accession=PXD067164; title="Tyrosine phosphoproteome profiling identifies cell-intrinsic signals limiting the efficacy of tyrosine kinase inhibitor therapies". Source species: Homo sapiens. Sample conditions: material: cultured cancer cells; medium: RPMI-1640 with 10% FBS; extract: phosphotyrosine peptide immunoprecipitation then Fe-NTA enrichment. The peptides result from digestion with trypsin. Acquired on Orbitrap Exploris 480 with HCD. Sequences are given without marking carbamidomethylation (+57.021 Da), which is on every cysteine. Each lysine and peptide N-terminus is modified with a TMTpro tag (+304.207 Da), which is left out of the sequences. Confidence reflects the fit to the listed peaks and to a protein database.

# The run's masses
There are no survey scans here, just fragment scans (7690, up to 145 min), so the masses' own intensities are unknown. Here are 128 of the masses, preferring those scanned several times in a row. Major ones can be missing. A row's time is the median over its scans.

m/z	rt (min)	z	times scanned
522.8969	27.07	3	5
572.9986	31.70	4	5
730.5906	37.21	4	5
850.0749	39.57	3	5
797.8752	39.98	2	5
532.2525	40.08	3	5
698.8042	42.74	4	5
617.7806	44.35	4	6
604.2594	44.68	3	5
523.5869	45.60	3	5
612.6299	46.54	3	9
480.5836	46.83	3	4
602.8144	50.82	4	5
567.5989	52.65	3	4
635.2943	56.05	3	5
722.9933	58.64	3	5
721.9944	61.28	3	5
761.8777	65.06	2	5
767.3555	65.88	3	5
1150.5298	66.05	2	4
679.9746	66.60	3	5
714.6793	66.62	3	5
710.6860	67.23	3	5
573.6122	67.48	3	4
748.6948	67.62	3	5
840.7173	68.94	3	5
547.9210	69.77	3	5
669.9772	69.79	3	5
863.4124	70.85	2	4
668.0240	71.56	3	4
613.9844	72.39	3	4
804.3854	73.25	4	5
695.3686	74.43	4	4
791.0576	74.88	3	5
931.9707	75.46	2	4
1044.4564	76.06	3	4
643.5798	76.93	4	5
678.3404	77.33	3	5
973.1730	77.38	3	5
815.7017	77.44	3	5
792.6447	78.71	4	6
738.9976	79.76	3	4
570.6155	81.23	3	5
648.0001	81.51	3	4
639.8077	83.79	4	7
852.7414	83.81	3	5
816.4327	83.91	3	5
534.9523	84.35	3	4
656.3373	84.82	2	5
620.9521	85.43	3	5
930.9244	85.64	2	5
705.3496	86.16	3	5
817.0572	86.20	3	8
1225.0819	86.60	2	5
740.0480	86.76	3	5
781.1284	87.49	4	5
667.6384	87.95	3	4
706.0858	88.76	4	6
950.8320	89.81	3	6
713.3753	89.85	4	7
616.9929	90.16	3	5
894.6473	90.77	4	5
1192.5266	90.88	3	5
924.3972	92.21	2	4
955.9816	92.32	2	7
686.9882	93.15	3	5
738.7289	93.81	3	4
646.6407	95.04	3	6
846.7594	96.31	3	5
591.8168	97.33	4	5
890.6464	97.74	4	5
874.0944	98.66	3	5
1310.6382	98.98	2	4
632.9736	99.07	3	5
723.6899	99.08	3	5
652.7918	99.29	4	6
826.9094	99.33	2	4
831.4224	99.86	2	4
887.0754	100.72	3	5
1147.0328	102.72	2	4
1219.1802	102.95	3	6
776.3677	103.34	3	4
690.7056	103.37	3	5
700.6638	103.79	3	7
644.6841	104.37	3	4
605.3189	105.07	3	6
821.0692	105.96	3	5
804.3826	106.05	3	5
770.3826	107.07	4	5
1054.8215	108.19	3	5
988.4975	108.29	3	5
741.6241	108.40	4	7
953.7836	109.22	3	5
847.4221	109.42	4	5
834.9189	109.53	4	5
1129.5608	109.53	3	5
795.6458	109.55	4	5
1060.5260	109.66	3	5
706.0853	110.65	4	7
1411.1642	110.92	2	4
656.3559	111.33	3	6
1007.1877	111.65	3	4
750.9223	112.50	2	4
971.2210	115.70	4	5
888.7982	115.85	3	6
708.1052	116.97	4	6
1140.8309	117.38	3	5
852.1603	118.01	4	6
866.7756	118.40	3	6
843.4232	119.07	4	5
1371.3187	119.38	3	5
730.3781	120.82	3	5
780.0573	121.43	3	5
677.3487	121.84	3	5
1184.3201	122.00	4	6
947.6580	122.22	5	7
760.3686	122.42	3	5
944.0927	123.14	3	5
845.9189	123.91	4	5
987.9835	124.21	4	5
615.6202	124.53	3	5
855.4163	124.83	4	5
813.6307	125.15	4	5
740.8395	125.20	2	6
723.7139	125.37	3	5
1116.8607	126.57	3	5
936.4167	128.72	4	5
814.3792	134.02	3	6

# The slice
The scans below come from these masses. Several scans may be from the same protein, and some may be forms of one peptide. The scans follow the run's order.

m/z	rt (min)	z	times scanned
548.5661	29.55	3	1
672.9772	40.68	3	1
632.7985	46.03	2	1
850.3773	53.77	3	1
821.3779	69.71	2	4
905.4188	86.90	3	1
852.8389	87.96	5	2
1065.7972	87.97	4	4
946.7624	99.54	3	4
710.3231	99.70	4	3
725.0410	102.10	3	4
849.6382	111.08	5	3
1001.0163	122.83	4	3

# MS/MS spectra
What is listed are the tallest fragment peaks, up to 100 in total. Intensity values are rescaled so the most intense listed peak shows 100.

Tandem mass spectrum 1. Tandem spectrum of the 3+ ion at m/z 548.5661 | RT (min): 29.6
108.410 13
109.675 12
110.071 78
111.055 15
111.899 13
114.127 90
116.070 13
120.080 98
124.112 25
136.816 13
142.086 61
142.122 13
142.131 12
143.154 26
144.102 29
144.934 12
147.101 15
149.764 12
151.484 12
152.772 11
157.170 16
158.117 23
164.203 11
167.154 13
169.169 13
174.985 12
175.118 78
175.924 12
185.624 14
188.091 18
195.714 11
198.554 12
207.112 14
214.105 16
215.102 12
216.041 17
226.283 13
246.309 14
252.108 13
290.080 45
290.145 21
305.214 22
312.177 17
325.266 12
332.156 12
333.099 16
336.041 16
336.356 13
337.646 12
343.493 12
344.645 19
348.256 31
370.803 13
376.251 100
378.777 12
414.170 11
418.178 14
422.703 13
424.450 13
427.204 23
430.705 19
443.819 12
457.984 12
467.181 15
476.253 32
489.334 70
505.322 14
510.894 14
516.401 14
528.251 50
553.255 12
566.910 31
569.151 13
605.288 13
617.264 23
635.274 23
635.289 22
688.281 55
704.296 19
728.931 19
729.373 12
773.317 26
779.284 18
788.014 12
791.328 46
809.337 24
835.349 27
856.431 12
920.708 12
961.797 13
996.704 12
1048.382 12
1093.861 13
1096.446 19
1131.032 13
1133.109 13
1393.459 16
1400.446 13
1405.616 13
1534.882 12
Fragment annotation: {"y1": 175.118, "y2": 290.145, "y3": 427.204, "y3 2+": 214.105, "y4": 528.251, "y5": 688.281, "y5 2+": 344.645, "y6": 835.349, "y6 2+": 418.178, "y9": 1096.446, "b2": 635.274, "b4": 809.337, "b2-H2O": 617.264, "b3-H2O": 704.296, "b4-H2O": 791.328, "H immonium": 110.071, "F immonium": 120.080, "Y(ph) immonium": 216.041, "whole tag": 305.214}
Proposed sequence: Y[Phospho]SSSFCTHDR (high)
From: Thymidine kinase, cytosolic (TK1, P04183)

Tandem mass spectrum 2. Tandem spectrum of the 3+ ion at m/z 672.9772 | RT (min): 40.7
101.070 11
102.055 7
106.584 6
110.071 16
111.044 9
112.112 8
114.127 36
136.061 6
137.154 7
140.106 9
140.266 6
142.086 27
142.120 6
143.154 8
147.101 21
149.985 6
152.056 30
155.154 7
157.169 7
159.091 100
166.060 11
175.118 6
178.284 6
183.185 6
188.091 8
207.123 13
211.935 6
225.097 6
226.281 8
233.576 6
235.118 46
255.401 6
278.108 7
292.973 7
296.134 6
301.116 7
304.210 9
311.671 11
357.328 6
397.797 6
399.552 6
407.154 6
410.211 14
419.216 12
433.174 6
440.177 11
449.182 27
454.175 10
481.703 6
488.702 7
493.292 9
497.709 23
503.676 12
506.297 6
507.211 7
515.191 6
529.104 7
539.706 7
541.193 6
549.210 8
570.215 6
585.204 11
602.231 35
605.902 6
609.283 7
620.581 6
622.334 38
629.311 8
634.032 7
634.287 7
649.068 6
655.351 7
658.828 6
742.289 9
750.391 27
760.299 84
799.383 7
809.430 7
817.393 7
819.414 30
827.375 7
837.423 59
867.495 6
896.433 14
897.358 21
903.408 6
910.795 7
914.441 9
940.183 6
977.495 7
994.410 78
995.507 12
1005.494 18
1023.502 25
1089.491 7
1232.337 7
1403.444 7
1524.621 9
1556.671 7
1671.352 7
Fragment annotation: {"y1": 175.118, "y4": 602.231, "y6": 760.299, "y7": 897.358, "y7 2+": 449.182, "y8": 994.410, "y8 2+": 497.709, "y12": 1524.621, "b2": 493.292, "b3": 622.334, "b4": 750.391, "b5": 837.423, "b6": 1023.502, "b8 2+": 629.311, "y4-NH3": 585.204, "y6-H2O": 742.289, "y7-H2O 2+": 440.177, "y8-H2O 2+": 488.702, "b5-H2O": 819.414, "b6-H2O": 1005.494, "a5": 809.430, "a6": 995.507, "internal-PH-CO": 207.123, "internal-HS": 225.097, "internal-PH": 235.118, "internal-HSA": 296.134, "Q immonium": 101.070, "E immonium": 102.055, "H immonium": 110.071, "W immonium": 159.091}
Proposed sequence: STEQSWPHSAPY[Phospho]SR (high)
From: Serine/threonine-protein kinase LMTK2 (LMTK2, Q8IWU2)

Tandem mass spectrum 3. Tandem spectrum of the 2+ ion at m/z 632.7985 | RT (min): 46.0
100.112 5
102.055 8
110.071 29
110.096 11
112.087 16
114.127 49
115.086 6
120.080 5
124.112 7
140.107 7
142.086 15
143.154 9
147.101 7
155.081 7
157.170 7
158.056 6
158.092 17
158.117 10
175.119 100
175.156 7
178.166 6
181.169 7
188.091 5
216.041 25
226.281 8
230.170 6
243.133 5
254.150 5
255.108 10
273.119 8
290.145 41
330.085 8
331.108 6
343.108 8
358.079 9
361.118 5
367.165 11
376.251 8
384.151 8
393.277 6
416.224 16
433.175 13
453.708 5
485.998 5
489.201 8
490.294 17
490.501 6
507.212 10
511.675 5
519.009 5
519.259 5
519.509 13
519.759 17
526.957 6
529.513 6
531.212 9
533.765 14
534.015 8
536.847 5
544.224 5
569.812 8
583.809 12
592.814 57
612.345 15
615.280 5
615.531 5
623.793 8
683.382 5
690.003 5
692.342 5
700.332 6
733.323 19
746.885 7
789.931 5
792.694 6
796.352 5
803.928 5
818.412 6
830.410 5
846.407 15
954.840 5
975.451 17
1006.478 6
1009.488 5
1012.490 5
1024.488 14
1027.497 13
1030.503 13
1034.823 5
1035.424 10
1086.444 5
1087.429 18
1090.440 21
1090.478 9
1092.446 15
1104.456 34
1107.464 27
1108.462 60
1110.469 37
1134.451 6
Fragment annotation: {"y1": 175.119, "y2": 290.145, "b1": 376.251, "b2": 490.294, "b3": 733.323, "b4": 846.407, "b5": 975.451, "b6": 1090.478, "y1-NH3": 158.092, "y2-NH3": 273.119, "a4": 818.412, "precursor-H3PO4 2+": 583.809, "precursor-H2O 2+": 623.793, "E immonium": 102.055, "R-NH3 immonium": 112.087, "Y(ph) immonium": 216.041}
Proposed sequence: ANY[Phospho]LEDR (high)
From: Syntaxin-binding protein 3 (STXBP3, O00186)

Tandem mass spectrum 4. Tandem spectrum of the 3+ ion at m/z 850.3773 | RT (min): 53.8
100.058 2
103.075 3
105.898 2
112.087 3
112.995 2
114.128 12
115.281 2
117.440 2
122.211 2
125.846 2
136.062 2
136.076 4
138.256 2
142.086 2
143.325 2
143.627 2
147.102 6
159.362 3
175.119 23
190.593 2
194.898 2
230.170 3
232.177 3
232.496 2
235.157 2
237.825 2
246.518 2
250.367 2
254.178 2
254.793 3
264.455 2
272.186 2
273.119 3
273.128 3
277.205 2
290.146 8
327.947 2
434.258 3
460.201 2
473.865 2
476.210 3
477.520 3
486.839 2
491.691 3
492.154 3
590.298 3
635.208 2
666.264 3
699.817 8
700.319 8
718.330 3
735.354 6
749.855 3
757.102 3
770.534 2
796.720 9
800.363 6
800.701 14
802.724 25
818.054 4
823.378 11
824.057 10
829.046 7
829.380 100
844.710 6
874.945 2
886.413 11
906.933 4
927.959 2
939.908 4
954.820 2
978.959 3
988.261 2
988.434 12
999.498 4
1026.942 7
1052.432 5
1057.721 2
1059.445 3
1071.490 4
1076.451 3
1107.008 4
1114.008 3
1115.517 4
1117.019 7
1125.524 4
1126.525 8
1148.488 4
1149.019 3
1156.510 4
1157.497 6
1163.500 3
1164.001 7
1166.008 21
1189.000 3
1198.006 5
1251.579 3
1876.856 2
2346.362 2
Fragment annotation: {"y1": 175.119, "y2": 290.146, "y9": 1052.432, "b1": 434.258, "b5": 886.413, "b6": 999.498, "b8 2+": 699.817, "y2-NH3": 273.119, "y9-CH4SO": 988.434, "precursor-CH4SO 3+": 829.046, "precursor-NH3 3+": 844.710, "R-NH3 immonium": 112.087, "Y immonium": 136.076, "b8 2+ M+1": 700.319}
Proposed sequence: ESSYDIY[Phospho]RVPSSQSM[Oxidation]EDR (fairly high)
From: Tight junction protein ZO-3 (TJP3, O95049)

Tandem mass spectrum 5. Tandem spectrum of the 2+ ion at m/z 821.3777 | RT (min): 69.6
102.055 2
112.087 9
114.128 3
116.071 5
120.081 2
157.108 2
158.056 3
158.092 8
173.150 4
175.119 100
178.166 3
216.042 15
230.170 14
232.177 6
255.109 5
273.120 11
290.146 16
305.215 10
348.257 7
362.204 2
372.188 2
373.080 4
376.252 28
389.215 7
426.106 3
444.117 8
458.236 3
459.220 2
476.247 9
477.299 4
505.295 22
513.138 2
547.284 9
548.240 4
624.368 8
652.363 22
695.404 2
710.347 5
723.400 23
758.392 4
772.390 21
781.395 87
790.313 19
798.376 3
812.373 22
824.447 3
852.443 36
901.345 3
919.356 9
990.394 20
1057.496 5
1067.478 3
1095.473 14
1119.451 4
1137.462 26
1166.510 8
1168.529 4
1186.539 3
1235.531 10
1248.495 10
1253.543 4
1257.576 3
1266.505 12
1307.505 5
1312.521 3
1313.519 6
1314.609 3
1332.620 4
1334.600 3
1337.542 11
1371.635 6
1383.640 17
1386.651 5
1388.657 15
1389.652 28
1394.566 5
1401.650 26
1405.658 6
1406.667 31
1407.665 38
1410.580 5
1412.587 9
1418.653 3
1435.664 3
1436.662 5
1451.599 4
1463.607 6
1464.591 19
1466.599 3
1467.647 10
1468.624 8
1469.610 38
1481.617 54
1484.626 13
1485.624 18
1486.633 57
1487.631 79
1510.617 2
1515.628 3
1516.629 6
Fragment annotation: {"y1": 175.119, "y2": 290.146, "y3": 389.215, "y4": 476.247, "y5": 547.284, "y6": 790.313, "y7": 919.356, "y8": 990.394, "y9": 1137.462, "y10": 1266.505, "b1": 376.252, "b2": 505.295, "b3": 652.363, "b4": 723.400, "b5": 852.443, "b6": 1095.473, "b7": 1166.510, "b8": 1253.543, "b10": 1467.647, "y1-H2O": 157.108, "y1-NH3": 158.092, "y2-NH3": 273.120, "y3-NH3": 372.188, "y4-H2O": 458.236, "y4-NH3": 459.220, "y7-H2O": 901.345, "y9-H2O": 1119.451, "y10-H2O": 1248.495, "b8-H2O": 1235.531, "b9-H2O": 1334.600, "a1": 348.257, "a2": 477.299, "a3": 624.368, "a4": 695.404, "a5": 824.447, "a6": 1067.478, "precursor-H3PO4 2+": 772.390, "precursor-H2O 2+": 812.373, "internal-EY[Phospho]": 373.080, "internal-AEY[Phospho]-H2O": 426.106, "internal-AEY[Phospho]": 444.117, "E immonium": 102.055, "R-NH3 immonium": 112.087, "F immonium": 120.081, "Y(ph) immonium": 216.042, "whole tag": 305.215}
Proposed sequence: AEFAEY[Phospho]ASVDR (high)
From: Phosphoprotein associated with glycosphingolipid-enriched microdomains 1 (PAG1, Q9NWQ8)

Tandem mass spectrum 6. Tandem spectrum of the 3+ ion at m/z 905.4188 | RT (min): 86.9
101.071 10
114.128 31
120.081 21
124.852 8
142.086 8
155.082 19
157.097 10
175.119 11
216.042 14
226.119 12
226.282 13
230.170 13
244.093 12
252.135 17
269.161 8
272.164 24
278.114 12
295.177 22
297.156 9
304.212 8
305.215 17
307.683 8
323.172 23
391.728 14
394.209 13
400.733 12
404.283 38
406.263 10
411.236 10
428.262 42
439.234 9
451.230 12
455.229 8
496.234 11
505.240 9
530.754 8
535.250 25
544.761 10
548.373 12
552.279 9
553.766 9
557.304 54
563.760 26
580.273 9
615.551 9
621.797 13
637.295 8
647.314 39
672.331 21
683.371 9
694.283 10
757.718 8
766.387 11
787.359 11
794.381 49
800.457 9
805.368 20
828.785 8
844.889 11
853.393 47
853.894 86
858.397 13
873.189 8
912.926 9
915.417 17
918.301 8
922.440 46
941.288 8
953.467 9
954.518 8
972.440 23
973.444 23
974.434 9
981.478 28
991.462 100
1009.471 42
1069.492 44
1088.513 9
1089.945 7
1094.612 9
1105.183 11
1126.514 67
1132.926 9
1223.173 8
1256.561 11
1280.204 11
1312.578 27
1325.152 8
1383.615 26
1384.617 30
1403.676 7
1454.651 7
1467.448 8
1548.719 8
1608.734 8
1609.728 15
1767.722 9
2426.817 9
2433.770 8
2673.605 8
Fragment annotation: {"y1": 175.119, "y4": 428.262, "y5": 557.304, "y6": 672.331, "y7": 787.359, "y8": 858.397, "y9": 915.417, "y10": 972.440, "y11": 1069.492, "y11 2+": 535.250, "y12": 1126.514, "y12 2+": 563.760, "y14": 1312.578, "y15": 1383.615, "y16": 1454.651, "y18": 1608.734, "y19 2+": 853.393, "b1": 404.283, "b2": 647.314, "b3": 794.381, "b4": 922.440, "b5": 1009.471, "y4-NH3": 411.236, "b5-H2O": 991.462, "b6-H2O": 1088.513, "a3": 766.387, "a5": 981.478, "internal-PG": 155.082, "internal-PGA": 226.119, "internal-GEG": 244.093, "internal-PPG": 252.135, "internal-PGAA": 297.156, "internal-PPGA": 323.172, "internal-PPGAA": 394.209, "internal-PPGAAG": 451.230, "Q immonium": 101.071, "F immonium": 120.081, "Y(ph) immonium": 216.042, "whole tag": 305.215, "y19 2+ M+1": 853.894, "y10 M+1": 973.444, "y15 M+1": 1384.617}
Proposed sequence: VY[Phospho]FQSPPGAAGEGPGGADDEGPVR (high)
From: Protein phosphatase 1 regulatory subunit 14B (PPP1R14B, Q96C90)

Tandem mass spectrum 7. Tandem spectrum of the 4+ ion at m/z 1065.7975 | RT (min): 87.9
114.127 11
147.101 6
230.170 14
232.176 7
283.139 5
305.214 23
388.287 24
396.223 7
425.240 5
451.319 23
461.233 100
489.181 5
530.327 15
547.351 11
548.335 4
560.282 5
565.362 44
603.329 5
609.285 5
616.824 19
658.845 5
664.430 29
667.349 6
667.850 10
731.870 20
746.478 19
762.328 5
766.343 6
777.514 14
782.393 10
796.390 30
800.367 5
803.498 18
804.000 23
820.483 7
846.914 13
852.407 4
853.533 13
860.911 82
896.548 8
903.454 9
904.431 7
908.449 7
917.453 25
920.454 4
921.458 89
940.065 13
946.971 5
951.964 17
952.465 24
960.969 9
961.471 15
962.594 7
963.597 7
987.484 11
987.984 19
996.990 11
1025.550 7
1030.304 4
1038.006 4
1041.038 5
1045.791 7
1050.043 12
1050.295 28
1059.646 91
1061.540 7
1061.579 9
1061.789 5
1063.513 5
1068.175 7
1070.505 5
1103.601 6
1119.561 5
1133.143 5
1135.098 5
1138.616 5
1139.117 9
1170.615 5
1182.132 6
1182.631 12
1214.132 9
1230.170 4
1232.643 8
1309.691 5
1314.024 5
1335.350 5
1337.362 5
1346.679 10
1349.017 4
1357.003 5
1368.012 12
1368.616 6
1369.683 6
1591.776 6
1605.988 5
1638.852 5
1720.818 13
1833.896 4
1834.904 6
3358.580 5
Fragment annotation: {"y1": 451.319, "y2": 565.362, "y3": 664.430, "y4": 777.514, "y6": 962.594, "y7": 1059.646, "y7 2+": 530.327, "y8 2+": 746.478, "y9": 1605.988, "y9 2+": 803.498, "y11 2+": 896.548, "y12 2+": 940.065, "y13 2+": 1061.579, "y14 2+": 1135.098, "y15 2+": 1170.615, "y16 2+": 1214.132, "b5": 921.458, "b5 2+": 461.233, "b7": 1119.561, "b7 2+": 560.282, "b8": 1232.643, "b8 2+": 616.824, "b9 2+": 667.349, "b10 2+": 731.870, "b11": 1591.776, "b11 2+": 796.390, "b12": 1720.818, "b12 2+": 860.911, "b13": 1833.896, "b13 2+": 917.453, "b14 2+": 960.969, "y2-H2O": 547.351, "y2-NH3": 548.335, "y15-CH4SO 2+": 1138.616, "y16-CH4SO 2+": 1182.132, "b5-H2O": 903.454, "b5-NH3": 904.431, "b12-NH3 2+": 852.407, "b13-H2O 2+": 908.449, "b14-H2O 2+": 951.964, "b14-NH3 2+": 952.465, "b15-H2O 2+": 987.484, "b15-NH3 2+": 987.984, "precursor-NH3 4+": 1061.540, "internal-PGQ": 283.139, "internal-PGQL": 396.223, "internal-TEEE": 489.181, "whole tag": 305.214, "b9 2+ M+1": 667.850, "y9 2+ M+1": 804.000, "b14 2+ M+1": 961.471, "y6 M+1": 963.597, "precursor-NH3 4+ M+1": 1061.789, "y15-CH4SO 2+ M+1": 1139.117, "y16-CH4SO 2+ M+1": 1182.631, "b13 M+1": 1834.904}
Proposed sequence: SREEDPTLTEEEISAM[Oxidation]Y[Phospho]SSVNKPGQLVNK (high)
From: Phosphoprotein associated with glycosphingolipid-enriched microdomains 1 (PAG1, Q9NWQ8)

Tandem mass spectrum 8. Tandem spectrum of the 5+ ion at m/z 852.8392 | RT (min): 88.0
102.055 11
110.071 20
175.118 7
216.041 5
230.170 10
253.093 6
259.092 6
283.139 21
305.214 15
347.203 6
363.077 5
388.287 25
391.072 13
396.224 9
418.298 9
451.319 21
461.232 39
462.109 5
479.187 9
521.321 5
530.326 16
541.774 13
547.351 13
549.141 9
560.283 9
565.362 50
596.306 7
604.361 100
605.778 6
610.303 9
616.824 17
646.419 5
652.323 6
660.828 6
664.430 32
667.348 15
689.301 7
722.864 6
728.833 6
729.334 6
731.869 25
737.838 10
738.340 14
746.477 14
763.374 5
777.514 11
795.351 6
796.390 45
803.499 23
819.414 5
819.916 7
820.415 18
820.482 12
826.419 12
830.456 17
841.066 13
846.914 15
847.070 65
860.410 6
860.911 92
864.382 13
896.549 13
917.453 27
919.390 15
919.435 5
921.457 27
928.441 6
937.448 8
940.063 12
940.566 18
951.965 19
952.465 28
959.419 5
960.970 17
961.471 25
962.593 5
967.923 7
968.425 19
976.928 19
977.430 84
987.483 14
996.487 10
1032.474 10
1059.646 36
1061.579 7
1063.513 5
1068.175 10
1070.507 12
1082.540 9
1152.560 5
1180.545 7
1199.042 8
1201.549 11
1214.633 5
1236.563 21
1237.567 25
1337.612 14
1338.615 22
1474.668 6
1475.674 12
The same neutral mass as scan 7, in a different charge state and at about the same time. Recurring here: that scan's y6, y7, y7 2+, y8 2+, y9 2+, y11 2+, y12 2+ and y13 2+.
Fragment annotation: {"y1": 451.319, "y2": 565.362, "y3": 664.430, "y4": 777.514, "y6": 962.593, "y7": 1059.646, "y7 2+": 530.326, "y8 2+": 746.477, "y9 2+": 803.499, "y11 2+": 896.549, "y12 2+": 940.063, "y13 2+": 1061.579, "b5": 921.457, "b5 2+": 461.232, "b7 2+": 560.283, "b8 2+": 616.824, "b9 2+": 667.348, "b10 2+": 731.869, "b11 2+": 796.390, "b12 2+": 860.911, "b13 2+": 917.453, "b14 2+": 960.970, "b15 2+": 996.487, "y2-H2O": 547.351, "y3-H2O": 646.419, "b8-H2O": 1214.633, "b10-H2O 2+": 722.864, "b14-H2O 2+": 951.965, "b15-H2O 2+": 987.483, "internal-PGQ": 283.139, "internal-PGQL": 396.224, "internal-AM[Oxidation]Y[Phospho]": 462.109, "internal-SAM[Oxidation]Y[Phospho]": 549.141, "E immonium": 102.055, "Y(ph) immonium": 216.041, "whole tag": 305.214, "y12 2+ M+1": 940.566, "b14-H2O 2+ M+1": 952.465, "b14 2+ M+1": 961.471}
Proposed sequence: SREEDPTLTEEEISAM[Oxidation]Y[Phospho]SSVNKPGQLVNK (high)
From: Phosphoprotein associated with glycosphingolipid-enriched microdomains 1 (PAG1, Q9NWQ8)

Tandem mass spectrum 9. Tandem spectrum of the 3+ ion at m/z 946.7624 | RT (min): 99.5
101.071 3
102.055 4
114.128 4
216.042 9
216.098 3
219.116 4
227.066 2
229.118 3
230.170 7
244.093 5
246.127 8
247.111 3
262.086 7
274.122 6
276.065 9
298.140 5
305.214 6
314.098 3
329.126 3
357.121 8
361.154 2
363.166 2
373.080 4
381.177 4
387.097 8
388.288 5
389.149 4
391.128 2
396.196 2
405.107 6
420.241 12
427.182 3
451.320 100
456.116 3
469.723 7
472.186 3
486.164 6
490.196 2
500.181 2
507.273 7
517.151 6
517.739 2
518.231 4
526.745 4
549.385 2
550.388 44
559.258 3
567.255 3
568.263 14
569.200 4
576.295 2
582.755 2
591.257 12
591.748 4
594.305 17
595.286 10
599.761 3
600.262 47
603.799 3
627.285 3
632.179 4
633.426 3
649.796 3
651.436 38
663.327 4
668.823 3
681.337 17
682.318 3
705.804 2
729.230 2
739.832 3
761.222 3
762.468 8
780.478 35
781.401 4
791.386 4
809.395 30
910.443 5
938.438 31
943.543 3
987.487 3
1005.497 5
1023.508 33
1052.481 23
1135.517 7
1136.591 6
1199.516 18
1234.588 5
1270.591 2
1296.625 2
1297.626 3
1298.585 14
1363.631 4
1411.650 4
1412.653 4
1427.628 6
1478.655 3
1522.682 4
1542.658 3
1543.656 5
Fragment annotation: {"y1": 451.320, "y2": 550.388, "y3": 651.436, "y4": 780.478, "y5": 1023.508, "y6": 1136.591, "y7": 1296.625, "y8": 1411.650, "b1": 420.241, "b2": 507.273, "b3": 594.305, "b4": 681.337, "b5": 809.395, "b6": 938.438, "b7": 1052.481, "b8": 1199.516, "b9": 1298.585, "b10": 1427.628, "b11": 1542.658, "y3-H2O": 633.426, "y4-H2O": 762.468, "y5-H2O": 1005.497, "y9-H2O": 1522.682, "b3-H2O": 576.295, "b4-H2O": 663.327, "b5-H2O": 791.386, "b8-CH4SO": 1135.517, "b9-CH4SO": 1234.588, "b10-CH4SO": 1363.631, "b11-CH4SO": 1478.655, "a5": 781.401, "a6": 910.443, "a9": 1270.591, "internal-SQ": 216.098, "internal-M[Oxidation]V-CO": 219.116, "internal-VE": 229.118, "internal-EN": 244.093, "internal-CL-CO": 246.127, "internal-M[Oxidation]V": 247.111, "internal-NM[Oxidation]": 262.086, "internal-CL": 274.122, "internal-DC": 276.065, "internal-LY[Phospho]-CO": 329.126, "internal-LY[Phospho]": 357.121, "internal-NM[Oxidation]V": 361.154, "internal-Y[Phospho]E": 373.080, "internal-EDC-H2O": 387.097, "internal-DCL": 389.149, "internal-ENM[Oxidation]": 391.128, "internal-EDC": 405.107, "internal-LY[Phospho]E": 486.164, "internal-ENM[Oxidation]V": 490.196, "internal-CLY[Phospho]": 517.151, "internal-DCLY[Phospho]": 632.179, "Q immonium": 101.071, "E immonium": 102.055, "Y(ph) immonium": 216.042, "whole tag": 305.214, "y7 M+1": 1297.626, "y8 M+1": 1412.653, "b11 M+1": 1543.656}
Proposed sequence: DSSSQENM[Oxidation]VEDCLY[Phospho]ETVK (high)
From: Phosphoprotein associated with glycosphingolipid-enriched microdomains 1 (PAG1, Q9NWQ8)

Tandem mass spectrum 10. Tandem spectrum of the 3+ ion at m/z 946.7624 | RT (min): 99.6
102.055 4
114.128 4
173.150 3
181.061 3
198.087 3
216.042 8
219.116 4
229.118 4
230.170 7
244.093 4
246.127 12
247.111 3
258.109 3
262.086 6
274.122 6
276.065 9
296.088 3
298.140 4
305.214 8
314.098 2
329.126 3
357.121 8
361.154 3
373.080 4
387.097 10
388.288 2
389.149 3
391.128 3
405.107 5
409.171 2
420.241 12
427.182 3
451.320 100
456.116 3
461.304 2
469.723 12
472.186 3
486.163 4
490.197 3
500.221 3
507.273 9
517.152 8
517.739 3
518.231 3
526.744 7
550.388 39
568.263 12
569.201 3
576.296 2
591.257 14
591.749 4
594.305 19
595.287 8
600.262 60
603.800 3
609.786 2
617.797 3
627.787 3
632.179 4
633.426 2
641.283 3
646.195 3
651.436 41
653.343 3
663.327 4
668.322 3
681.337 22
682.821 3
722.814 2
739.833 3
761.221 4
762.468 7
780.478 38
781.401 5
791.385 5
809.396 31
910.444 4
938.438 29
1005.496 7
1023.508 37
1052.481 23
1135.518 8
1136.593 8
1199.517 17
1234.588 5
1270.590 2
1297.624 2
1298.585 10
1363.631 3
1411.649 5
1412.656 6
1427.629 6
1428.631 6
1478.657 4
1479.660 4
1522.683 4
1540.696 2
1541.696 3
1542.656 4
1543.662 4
The same precursor as scan 9 and at about the same time. The peaks in common include scan 9's b11, y1, y2, y3, y4, y5, y6 and y8.
Fragment annotation: {"y1": 451.320, "y2": 550.388, "y3": 651.436, "y4": 780.478, "y5": 1023.508, "y6": 1136.593, "y8": 1411.649, "y9": 1540.696, "b1": 420.241, "b2": 507.273, "b3": 594.305, "b4": 681.337, "b5": 809.396, "b6": 938.438, "b7": 1052.481, "b8": 1199.517, "b9": 1298.585, "b10": 1427.629, "b11": 1542.656, "y3-H2O": 633.426, "y4-H2O": 762.468, "y5-H2O": 1005.496, "y9-H2O": 1522.683, "b3-H2O": 576.296, "b4-H2O": 663.327, "b5-H2O": 791.385, "b8-CH4SO": 1135.518, "b9-CH4SO": 1234.588, "b10-CH4SO": 1363.631, "b11-CH4SO": 1478.657, "a4": 653.343, "a5": 781.401, "a6": 910.444, "a9": 1270.590, "internal-M[Oxidation]V-CO": 219.116, "internal-VE": 229.118, "internal-EN": 244.093, "internal-CL-CO": 246.127, "internal-M[Oxidation]V": 247.111, "internal-QE": 258.109, "internal-NM[Oxidation]": 262.086, "internal-CL": 274.122, "internal-DC": 276.065, "internal-LY[Phospho]-CO": 329.126, "internal-LY[Phospho]": 357.121, "internal-NM[Oxidation]V": 361.154, "internal-Y[Phospho]E": 373.080, "internal-EDC-H2O": 387.097, "internal-DCL": 389.149, "internal-ENM[Oxidation]": 391.128, "internal-EDC": 405.107, "internal-LY[Phospho]E": 486.163, "internal-ENM[Oxidation]V": 490.197, "internal-CLY[Phospho]": 517.152, "internal-DCLY[Phospho]": 632.179, "internal-CLY[Phospho]E": 646.195, "E immonium": 102.055, "Y(ph) immonium": 216.042, "whole tag": 305.214, "y8 M+1": 1412.656, "b10 M+1": 1428.631, "b11-CH4SO M+1": 1479.660, "y9 M+1": 1541.696, "b11 M+1": 1543.662}
Proposed sequence: DSSSQENM[Oxidation]VEDCLY[Phospho]ETVK (high)
From: Phosphoprotein associated with glycosphingolipid-enriched microdomains 1 (PAG1, Q9NWQ8)

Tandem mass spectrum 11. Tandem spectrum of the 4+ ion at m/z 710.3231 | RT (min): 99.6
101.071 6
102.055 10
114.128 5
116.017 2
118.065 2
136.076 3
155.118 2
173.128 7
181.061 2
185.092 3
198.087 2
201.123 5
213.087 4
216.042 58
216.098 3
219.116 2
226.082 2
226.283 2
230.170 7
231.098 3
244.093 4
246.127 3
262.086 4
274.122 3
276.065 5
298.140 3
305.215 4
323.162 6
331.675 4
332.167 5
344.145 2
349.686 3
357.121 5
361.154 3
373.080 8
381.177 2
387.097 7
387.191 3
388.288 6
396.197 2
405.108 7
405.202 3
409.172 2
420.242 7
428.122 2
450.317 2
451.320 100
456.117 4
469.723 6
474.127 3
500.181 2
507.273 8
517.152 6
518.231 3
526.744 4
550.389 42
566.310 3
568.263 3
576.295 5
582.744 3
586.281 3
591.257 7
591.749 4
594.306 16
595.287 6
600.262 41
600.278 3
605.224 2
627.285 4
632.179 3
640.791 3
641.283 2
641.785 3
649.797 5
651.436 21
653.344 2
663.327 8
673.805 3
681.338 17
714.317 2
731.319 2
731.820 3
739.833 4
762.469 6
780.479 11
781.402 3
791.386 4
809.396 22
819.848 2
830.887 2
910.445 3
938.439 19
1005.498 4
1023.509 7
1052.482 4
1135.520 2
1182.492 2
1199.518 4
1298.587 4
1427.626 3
The same neutral mass as scan 9, in a different charge state and at about the same time. Shared peaks include that scan's b8, b9, b10, y1, y2, y3, y4 and y5.
Fragment annotation: {"y1": 451.320, "y2": 550.389, "y3": 651.436, "y4": 780.479, "y5": 1023.509, "b1": 420.242, "b2": 507.273, "b3": 594.306, "b4": 681.338, "b5": 809.396, "b6": 938.439, "b7": 1052.482, "b8": 1199.518, "b9": 1298.587, "b10": 1427.626, "y4-H2O": 762.469, "y5-H2O": 1005.498, "b3-H2O": 576.295, "b4-H2O": 663.327, "b5-H2O": 791.386, "b8-CH4SO": 1135.520, "b8-NH3": 1182.492, "a3": 566.310, "a4": 653.344, "a5": 781.402, "a6": 910.445, "internal-TV-CO": 173.128, "internal-SQ-H2O": 198.087, "internal-TV": 201.123, "internal-ET-H2O": 213.087, "internal-SQ": 216.098, "internal-EN-H2O": 226.082, "internal-ET": 231.098, "internal-EN": 244.093, "internal-CL-CO": 246.127, "internal-NM[Oxidation]": 262.086, "internal-CL": 274.122, "internal-DC": 276.065, "internal-VED": 344.145, "internal-LY[Phospho]": 357.121, "internal-NM[Oxidation]V": 361.154, "internal-Y[Phospho]E": 373.080, "internal-EDC-H2O": 387.097, "internal-EDC": 405.108, "internal-Y[Phospho]ET-H2O": 456.117, "internal-Y[Phospho]ET": 474.127, "internal-CLY[Phospho]": 517.152, "internal-DCLY[Phospho]": 632.179, "Q immonium": 101.071, "E immonium": 102.055, "Y immonium": 136.076, "Y(ph) immonium": 216.042, "whole tag": 305.215}
Proposed sequence: DSSSQENM[Oxidation]VEDCLY[Phospho]ETVK (high)
From: Phosphoprotein associated with glycosphingolipid-enriched microdomains 1 (PAG1, Q9NWQ8)

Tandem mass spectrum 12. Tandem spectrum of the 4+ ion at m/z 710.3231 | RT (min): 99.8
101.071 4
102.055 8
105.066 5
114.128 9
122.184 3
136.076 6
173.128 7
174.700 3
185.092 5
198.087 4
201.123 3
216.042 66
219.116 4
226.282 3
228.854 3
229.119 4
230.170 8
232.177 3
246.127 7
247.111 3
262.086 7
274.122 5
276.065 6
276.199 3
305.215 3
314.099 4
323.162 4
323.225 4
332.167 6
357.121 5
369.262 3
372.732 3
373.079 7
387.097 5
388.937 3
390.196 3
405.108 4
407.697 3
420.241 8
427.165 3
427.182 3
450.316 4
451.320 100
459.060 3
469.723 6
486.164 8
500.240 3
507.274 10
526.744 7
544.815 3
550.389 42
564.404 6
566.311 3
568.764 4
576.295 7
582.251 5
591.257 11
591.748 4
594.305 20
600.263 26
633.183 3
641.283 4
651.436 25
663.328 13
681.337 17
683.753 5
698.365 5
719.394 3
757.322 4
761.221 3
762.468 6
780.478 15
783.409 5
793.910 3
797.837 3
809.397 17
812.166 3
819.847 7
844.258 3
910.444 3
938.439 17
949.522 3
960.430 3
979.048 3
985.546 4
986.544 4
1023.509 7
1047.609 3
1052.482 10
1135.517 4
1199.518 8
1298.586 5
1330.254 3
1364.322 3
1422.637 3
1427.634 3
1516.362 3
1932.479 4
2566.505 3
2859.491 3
The same precursor as scan 11 and at about the same time. The peaks in common include scan 11's b8, b9, b10, y1, y2, y3, y4 and y5.
Fragment annotation: {"y1": 451.320, "y2": 550.389, "y3": 651.436, "y4": 780.478, "y5": 1023.509, "b1": 420.241, "b2": 507.274, "b3": 594.305, "b4": 681.337, "b5": 809.397, "b6": 938.439, "b7": 1052.482, "b8": 1199.518, "b9": 1298.586, "b10": 1427.634, "y4-H2O": 762.468, "b3-H2O": 576.295, "b4-H2O": 663.328, "b8-CH4SO": 1135.517, "a3": 566.311, "a6": 910.444, "internal-TV-CO": 173.128, "internal-TV": 201.123, "internal-M[Oxidation]V-CO": 219.116, "internal-VE": 229.119, "internal-CL-CO": 246.127, "internal-M[Oxidation]V": 247.111, "internal-NM[Oxidation]": 262.086, "internal-CL": 274.122, "internal-DC": 276.065, "internal-LY[Phospho]": 357.121, "internal-Y[Phospho]E": 373.079, "internal-EDC-H2O": 387.097, "internal-EDC": 405.108, "internal-LY[Phospho]E": 486.164, "Q immonium": 101.071, "E immonium": 102.055, "Y immonium": 136.076, "Y(ph) immonium": 216.042, "whole tag": 305.215}
Proposed sequence: DSSSQENM[Oxidation]VEDCLY[Phospho]ETVK (high)
From: Phosphoprotein associated with glycosphingolipid-enriched microdomains 1 (PAG1, Q9NWQ8)

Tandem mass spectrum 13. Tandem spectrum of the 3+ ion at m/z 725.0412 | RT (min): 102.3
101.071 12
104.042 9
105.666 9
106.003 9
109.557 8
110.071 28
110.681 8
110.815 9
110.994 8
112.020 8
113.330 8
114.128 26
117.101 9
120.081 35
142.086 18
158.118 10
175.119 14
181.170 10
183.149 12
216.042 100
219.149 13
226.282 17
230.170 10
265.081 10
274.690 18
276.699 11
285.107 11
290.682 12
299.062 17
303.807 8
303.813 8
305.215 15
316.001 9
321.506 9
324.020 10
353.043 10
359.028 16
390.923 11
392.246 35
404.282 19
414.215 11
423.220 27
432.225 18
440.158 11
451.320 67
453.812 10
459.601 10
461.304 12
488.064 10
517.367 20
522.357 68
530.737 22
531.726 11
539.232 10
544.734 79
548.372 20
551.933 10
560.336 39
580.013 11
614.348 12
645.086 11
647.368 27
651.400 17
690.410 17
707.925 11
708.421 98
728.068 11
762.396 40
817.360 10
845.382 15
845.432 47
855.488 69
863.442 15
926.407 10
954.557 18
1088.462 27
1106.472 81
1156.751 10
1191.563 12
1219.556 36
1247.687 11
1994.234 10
Fragment annotation: {"y1": 451.320, "y2": 522.357, "y3": 651.400, "y4": 708.421, "y5": 855.488, "y6": 954.557, "b1": 392.246, "b3": 560.336, "b4": 647.368, "b5": 762.396, "b6": 863.442, "b7": 1106.472, "b8": 1219.556, "y4-H2O": 690.410, "b6-H2O": 845.432, "b7-H2O": 1088.462, "a2": 461.304, "a8": 1191.563, "F immonium": 120.081, "Y(ph) immonium": 216.042, "whole tag": 305.215}
Proposed sequence: SPASDTY[Phospho]IVFGEAK (high)
From: Nascent polypeptide-associated complex subunit alpha (NACA, Q13765)

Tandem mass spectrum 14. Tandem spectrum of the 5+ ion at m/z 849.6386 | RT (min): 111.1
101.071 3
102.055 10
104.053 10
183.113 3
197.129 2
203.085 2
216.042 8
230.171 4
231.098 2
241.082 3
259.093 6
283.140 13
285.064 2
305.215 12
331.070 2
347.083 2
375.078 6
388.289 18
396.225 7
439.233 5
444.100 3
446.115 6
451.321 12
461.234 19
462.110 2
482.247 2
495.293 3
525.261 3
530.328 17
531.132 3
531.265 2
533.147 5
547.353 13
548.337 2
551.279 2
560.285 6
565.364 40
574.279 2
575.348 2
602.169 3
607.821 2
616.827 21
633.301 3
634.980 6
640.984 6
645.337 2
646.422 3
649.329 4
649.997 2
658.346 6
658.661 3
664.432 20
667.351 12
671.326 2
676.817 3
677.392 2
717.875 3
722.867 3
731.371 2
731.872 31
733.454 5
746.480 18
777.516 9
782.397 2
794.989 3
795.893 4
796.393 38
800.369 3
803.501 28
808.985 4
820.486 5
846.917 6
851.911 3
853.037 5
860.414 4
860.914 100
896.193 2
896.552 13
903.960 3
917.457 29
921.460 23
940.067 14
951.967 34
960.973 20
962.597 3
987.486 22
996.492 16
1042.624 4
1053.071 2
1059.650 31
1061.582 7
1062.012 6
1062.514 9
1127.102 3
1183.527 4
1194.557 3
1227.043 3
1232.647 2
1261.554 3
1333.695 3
Compared with scan 8, this peptide measures about 16.00 Da lighter. Shared peaks include that scan's y6, y7, y7 2+, y8 2+, y9 2+, y11 2+, y12 2+ and y13 2+.
Fragment annotation: {"y1": 451.321, "y2": 565.364, "y3": 664.432, "y4": 777.516, "y6": 962.597, "y7": 1059.650, "y7 2+": 530.328, "y8 2+": 746.480, "y9 2+": 803.501, "y10 2+": 853.037, "y11 2+": 896.552, "y12 2+": 940.067, "y13 2+": 1061.582, "y14 2+": 1127.102, "b3": 677.392, "b5": 921.460, "b5 2+": 461.234, "b7 2+": 560.285, "b8": 1232.647, "b8 2+": 616.827, "b9": 1333.695, "b9 2+": 667.351, "b10 2+": 731.872, "b11 2+": 796.393, "b12 2+": 860.914, "b13 2+": 917.457, "b14 2+": 960.973, "b15 2+": 996.492, "b16 2+": 1062.012, "b17 2+": 1183.527, "b18 2+": 1227.043, "b22 3+": 1062.514, "y2-H2O": 547.353, "y3-H2O": 646.422, "y7-NH3": 1042.624, "y9-NH3 2+": 794.989, "y13-NH3 2+": 1053.071, "b7-H2O 2+": 551.279, "b8-H2O 2+": 607.821, "b9-H2O 2+": 658.346, "b10-H2O 2+": 722.867, "b12-H2O 2+": 851.911, "b14-H2O 2+": 951.967, "b15-H2O 2+": 987.486, "b19-H2O 2+": 1261.554, "internal-AM": 203.085, "internal-TE": 231.098, "internal-EE-H2O": 241.082, "internal-EE": 259.093, "internal-PGQ": 283.140, "internal-Y[Phospho]S": 331.070, "internal-MY[Phospho]-CO": 347.083, "internal-MY[Phospho]": 375.078, "internal-PGQL": 396.225, "internal-MY[Phospho]S-H2O": 444.100, "internal-AMY[Phospho]": 446.115, "internal-MY[Phospho]S": 462.110, "internal-PGQLV": 495.293, "internal-SAMY[Phospho]": 533.147, "internal-PTLTEE": 671.326, "internal-SVNK": 733.454, "Q immonium": 101.071, "E immonium": 102.055, "M immonium": 104.053, "Y(ph) immonium": 216.042, "whole tag": 305.215}
Proposed sequence: SREEDPTLTEEEISAMY[Phospho]SSVNKPGQLVNK (high)
From: Phosphoprotein associated with glycosphingolipid-enriched microdomains 1 (PAG1, Q9NWQ8)

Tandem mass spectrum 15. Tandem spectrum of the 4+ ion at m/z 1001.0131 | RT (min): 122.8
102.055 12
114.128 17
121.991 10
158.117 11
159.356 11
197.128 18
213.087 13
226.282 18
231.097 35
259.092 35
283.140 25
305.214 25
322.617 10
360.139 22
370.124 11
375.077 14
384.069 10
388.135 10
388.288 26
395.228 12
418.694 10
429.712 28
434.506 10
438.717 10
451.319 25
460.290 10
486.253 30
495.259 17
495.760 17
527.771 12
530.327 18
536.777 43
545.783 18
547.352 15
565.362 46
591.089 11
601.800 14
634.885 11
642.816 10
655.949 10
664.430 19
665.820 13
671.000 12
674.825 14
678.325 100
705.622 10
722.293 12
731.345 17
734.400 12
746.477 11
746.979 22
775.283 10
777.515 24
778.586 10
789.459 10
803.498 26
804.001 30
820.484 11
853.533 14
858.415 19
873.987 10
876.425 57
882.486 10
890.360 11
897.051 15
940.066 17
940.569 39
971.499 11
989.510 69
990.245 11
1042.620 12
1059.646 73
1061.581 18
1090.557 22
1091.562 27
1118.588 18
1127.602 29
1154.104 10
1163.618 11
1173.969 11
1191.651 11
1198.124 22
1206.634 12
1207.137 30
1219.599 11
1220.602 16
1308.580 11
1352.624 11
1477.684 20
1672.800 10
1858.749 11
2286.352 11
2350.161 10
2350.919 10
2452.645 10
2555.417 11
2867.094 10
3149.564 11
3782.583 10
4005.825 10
Relative to scan 14, this peptide measures about 243.13 Da lighter. The peaks in common include that scan's y3, y4, y7, y7 2+, y8 2+, y9 2+, y12 2+ and y13 2+. Shifted by that mass: that scan's b5 to 678.325 (b3 here), b8 to 989.510 (b6 here), b9 to 1090.557 (b7 here).
Fragment annotation: {"y1": 451.319, "y2": 565.362, "y3": 664.430, "y4": 777.515, "y7": 1059.646, "y7 2+": 530.327, "y8 2+": 746.477, "y9 2+": 803.498, "y12 2+": 940.066, "y13 2+": 1061.581, "b3": 678.325, "b5": 876.425, "b6": 989.510, "b7": 1090.557, "b8": 1219.599, "b10": 1477.684, "y2-H2O": 547.352, "y7-NH3": 1042.620, "y14-NH3 2+": 1118.588, "y15-NH3 2+": 1154.104, "b5-H2O": 858.415, "b6-H2O": 971.499, "internal-PGQ": 283.140, "internal-TEE": 360.139, "internal-EEE-H2O": 370.124, "internal-EEE": 388.135, "E immonium": 102.055, "whole tag": 305.214, "y9 2+ M+1": 804.001, "b7 M+1": 1091.562, "b8 M+1": 1220.602}
Proposed sequence: EEDPTLTEEEISAMY[Phospho]SSVNKPGQLVNK (fairly high)
From: Phosphoprotein associated with glycosphingolipid-enriched microdomains 1 (PAG1, Q9NWQ8)

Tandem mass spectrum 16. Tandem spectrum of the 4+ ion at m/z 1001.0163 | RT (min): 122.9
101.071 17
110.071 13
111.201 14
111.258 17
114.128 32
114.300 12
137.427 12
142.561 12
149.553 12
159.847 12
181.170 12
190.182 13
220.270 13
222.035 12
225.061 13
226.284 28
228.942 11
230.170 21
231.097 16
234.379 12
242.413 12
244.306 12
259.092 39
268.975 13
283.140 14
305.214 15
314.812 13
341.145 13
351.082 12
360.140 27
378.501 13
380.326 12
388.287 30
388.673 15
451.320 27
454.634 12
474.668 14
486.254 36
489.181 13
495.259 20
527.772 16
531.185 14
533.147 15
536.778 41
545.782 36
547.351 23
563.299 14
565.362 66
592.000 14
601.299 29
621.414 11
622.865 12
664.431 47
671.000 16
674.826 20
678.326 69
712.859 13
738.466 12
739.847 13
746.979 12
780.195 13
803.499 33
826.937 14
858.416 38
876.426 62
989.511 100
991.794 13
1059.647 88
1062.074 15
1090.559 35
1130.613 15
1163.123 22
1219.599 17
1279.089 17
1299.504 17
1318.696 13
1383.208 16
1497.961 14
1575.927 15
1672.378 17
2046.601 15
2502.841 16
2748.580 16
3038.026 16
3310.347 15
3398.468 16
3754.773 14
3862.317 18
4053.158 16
Same precursor as scan 15 and at about the same time. The peaks in common include that scan's b6, b7, b8, y1, y2, y3, y7 and y9 2+.
Fragment annotation: {"y1": 451.320, "y2": 565.362, "y3": 664.431, "y7": 1059.647, "y9 2+": 803.499, "b2": 563.299, "b3": 678.326, "b5": 876.426, "b6": 989.511, "b7": 1090.559, "b8": 1219.599, "y2-H2O": 547.351, "y18-NH3 2+": 1318.696, "y19-NH3 2+": 1383.208, "b5-H2O": 858.416, "internal-PGQ": 283.140, "internal-TEE": 360.140, "internal-TEEE": 489.181, "internal-SAMY[Phospho]": 533.147, "Q immonium": 101.071, "whole tag": 305.214}
Proposed sequence: EEDPTLTEEEISAMY[Phospho]SSVNKPGQLVNK (medium); or EEDPTLTEEEIS[Phospho]AMYSSVNKPGQLVNK (very low); or EEDPTLTEEEISAMYS[Phospho]SVNKPGQLVNK (very low); or EEDPTLTEEEISAMYSS[Phospho]VNKPGQLVNK (very low)
The peaks do not settle the modification site.
From: Phosphoprotein associated with glycosphingolipid-enriched microdomains 1 (PAG1, Q9NWQ8)

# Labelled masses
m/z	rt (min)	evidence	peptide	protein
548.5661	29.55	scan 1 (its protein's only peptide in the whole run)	Y[Phospho]SSSFCTHDR	TK1 (rests on one peptide)
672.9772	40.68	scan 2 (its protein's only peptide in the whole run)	STEQSWPHSAPY[Phospho]SR	LMTK2 (rests on one peptide)
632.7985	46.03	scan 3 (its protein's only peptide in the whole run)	ANY[Phospho]LEDR	STXBP3 (rests on one peptide)
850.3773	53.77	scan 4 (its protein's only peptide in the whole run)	ESSYDIY[Phospho]RVPSSQSM[Oxidation]EDR	TJP3 (rests on one peptide)
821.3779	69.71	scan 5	AEFAEY[Phospho]ASVDR	PAG1
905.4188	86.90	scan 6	VY[Phospho]FQSPPGAAGEGPGGADDEGPVR	PPP1R14B
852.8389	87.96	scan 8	SREEDPTLTEEEISAM[Oxidation]Y[Phospho]SSVNKPGQLVNK	PAG1
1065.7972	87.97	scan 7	SREEDPTLTEEEISAM[Oxidation]Y[Phospho]SSVNKPGQLVNK	PAG1
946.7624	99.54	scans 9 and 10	DSSSQENM[Oxidation]VEDCLY[Phospho]ETVK	PAG1
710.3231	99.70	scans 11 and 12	DSSSQENM[Oxidation]VEDCLY[Phospho]ETVK	PAG1
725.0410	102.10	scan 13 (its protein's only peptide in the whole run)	SPASDTY[Phospho]IVFGEAK	NACA (rests on one peptide)
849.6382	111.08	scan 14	SREEDPTLTEEEISAMY[Phospho]SSVNKPGQLVNK	PAG1
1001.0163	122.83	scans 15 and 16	EEDPTLTEEEISAMY[Phospho]SSVNKPGQLVNK	PAG1

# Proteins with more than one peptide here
- Scans 5, 7, 8, 9, 10, 11, 12, 14, 15 and 16: 4 peptides of Phosphoprotein associated with glycosphingolipid-enriched microdomains 1 (PAG1, Q9NWQ8). These scans cover residues 168-185, 222-232 and 301-329 of its 432 residues.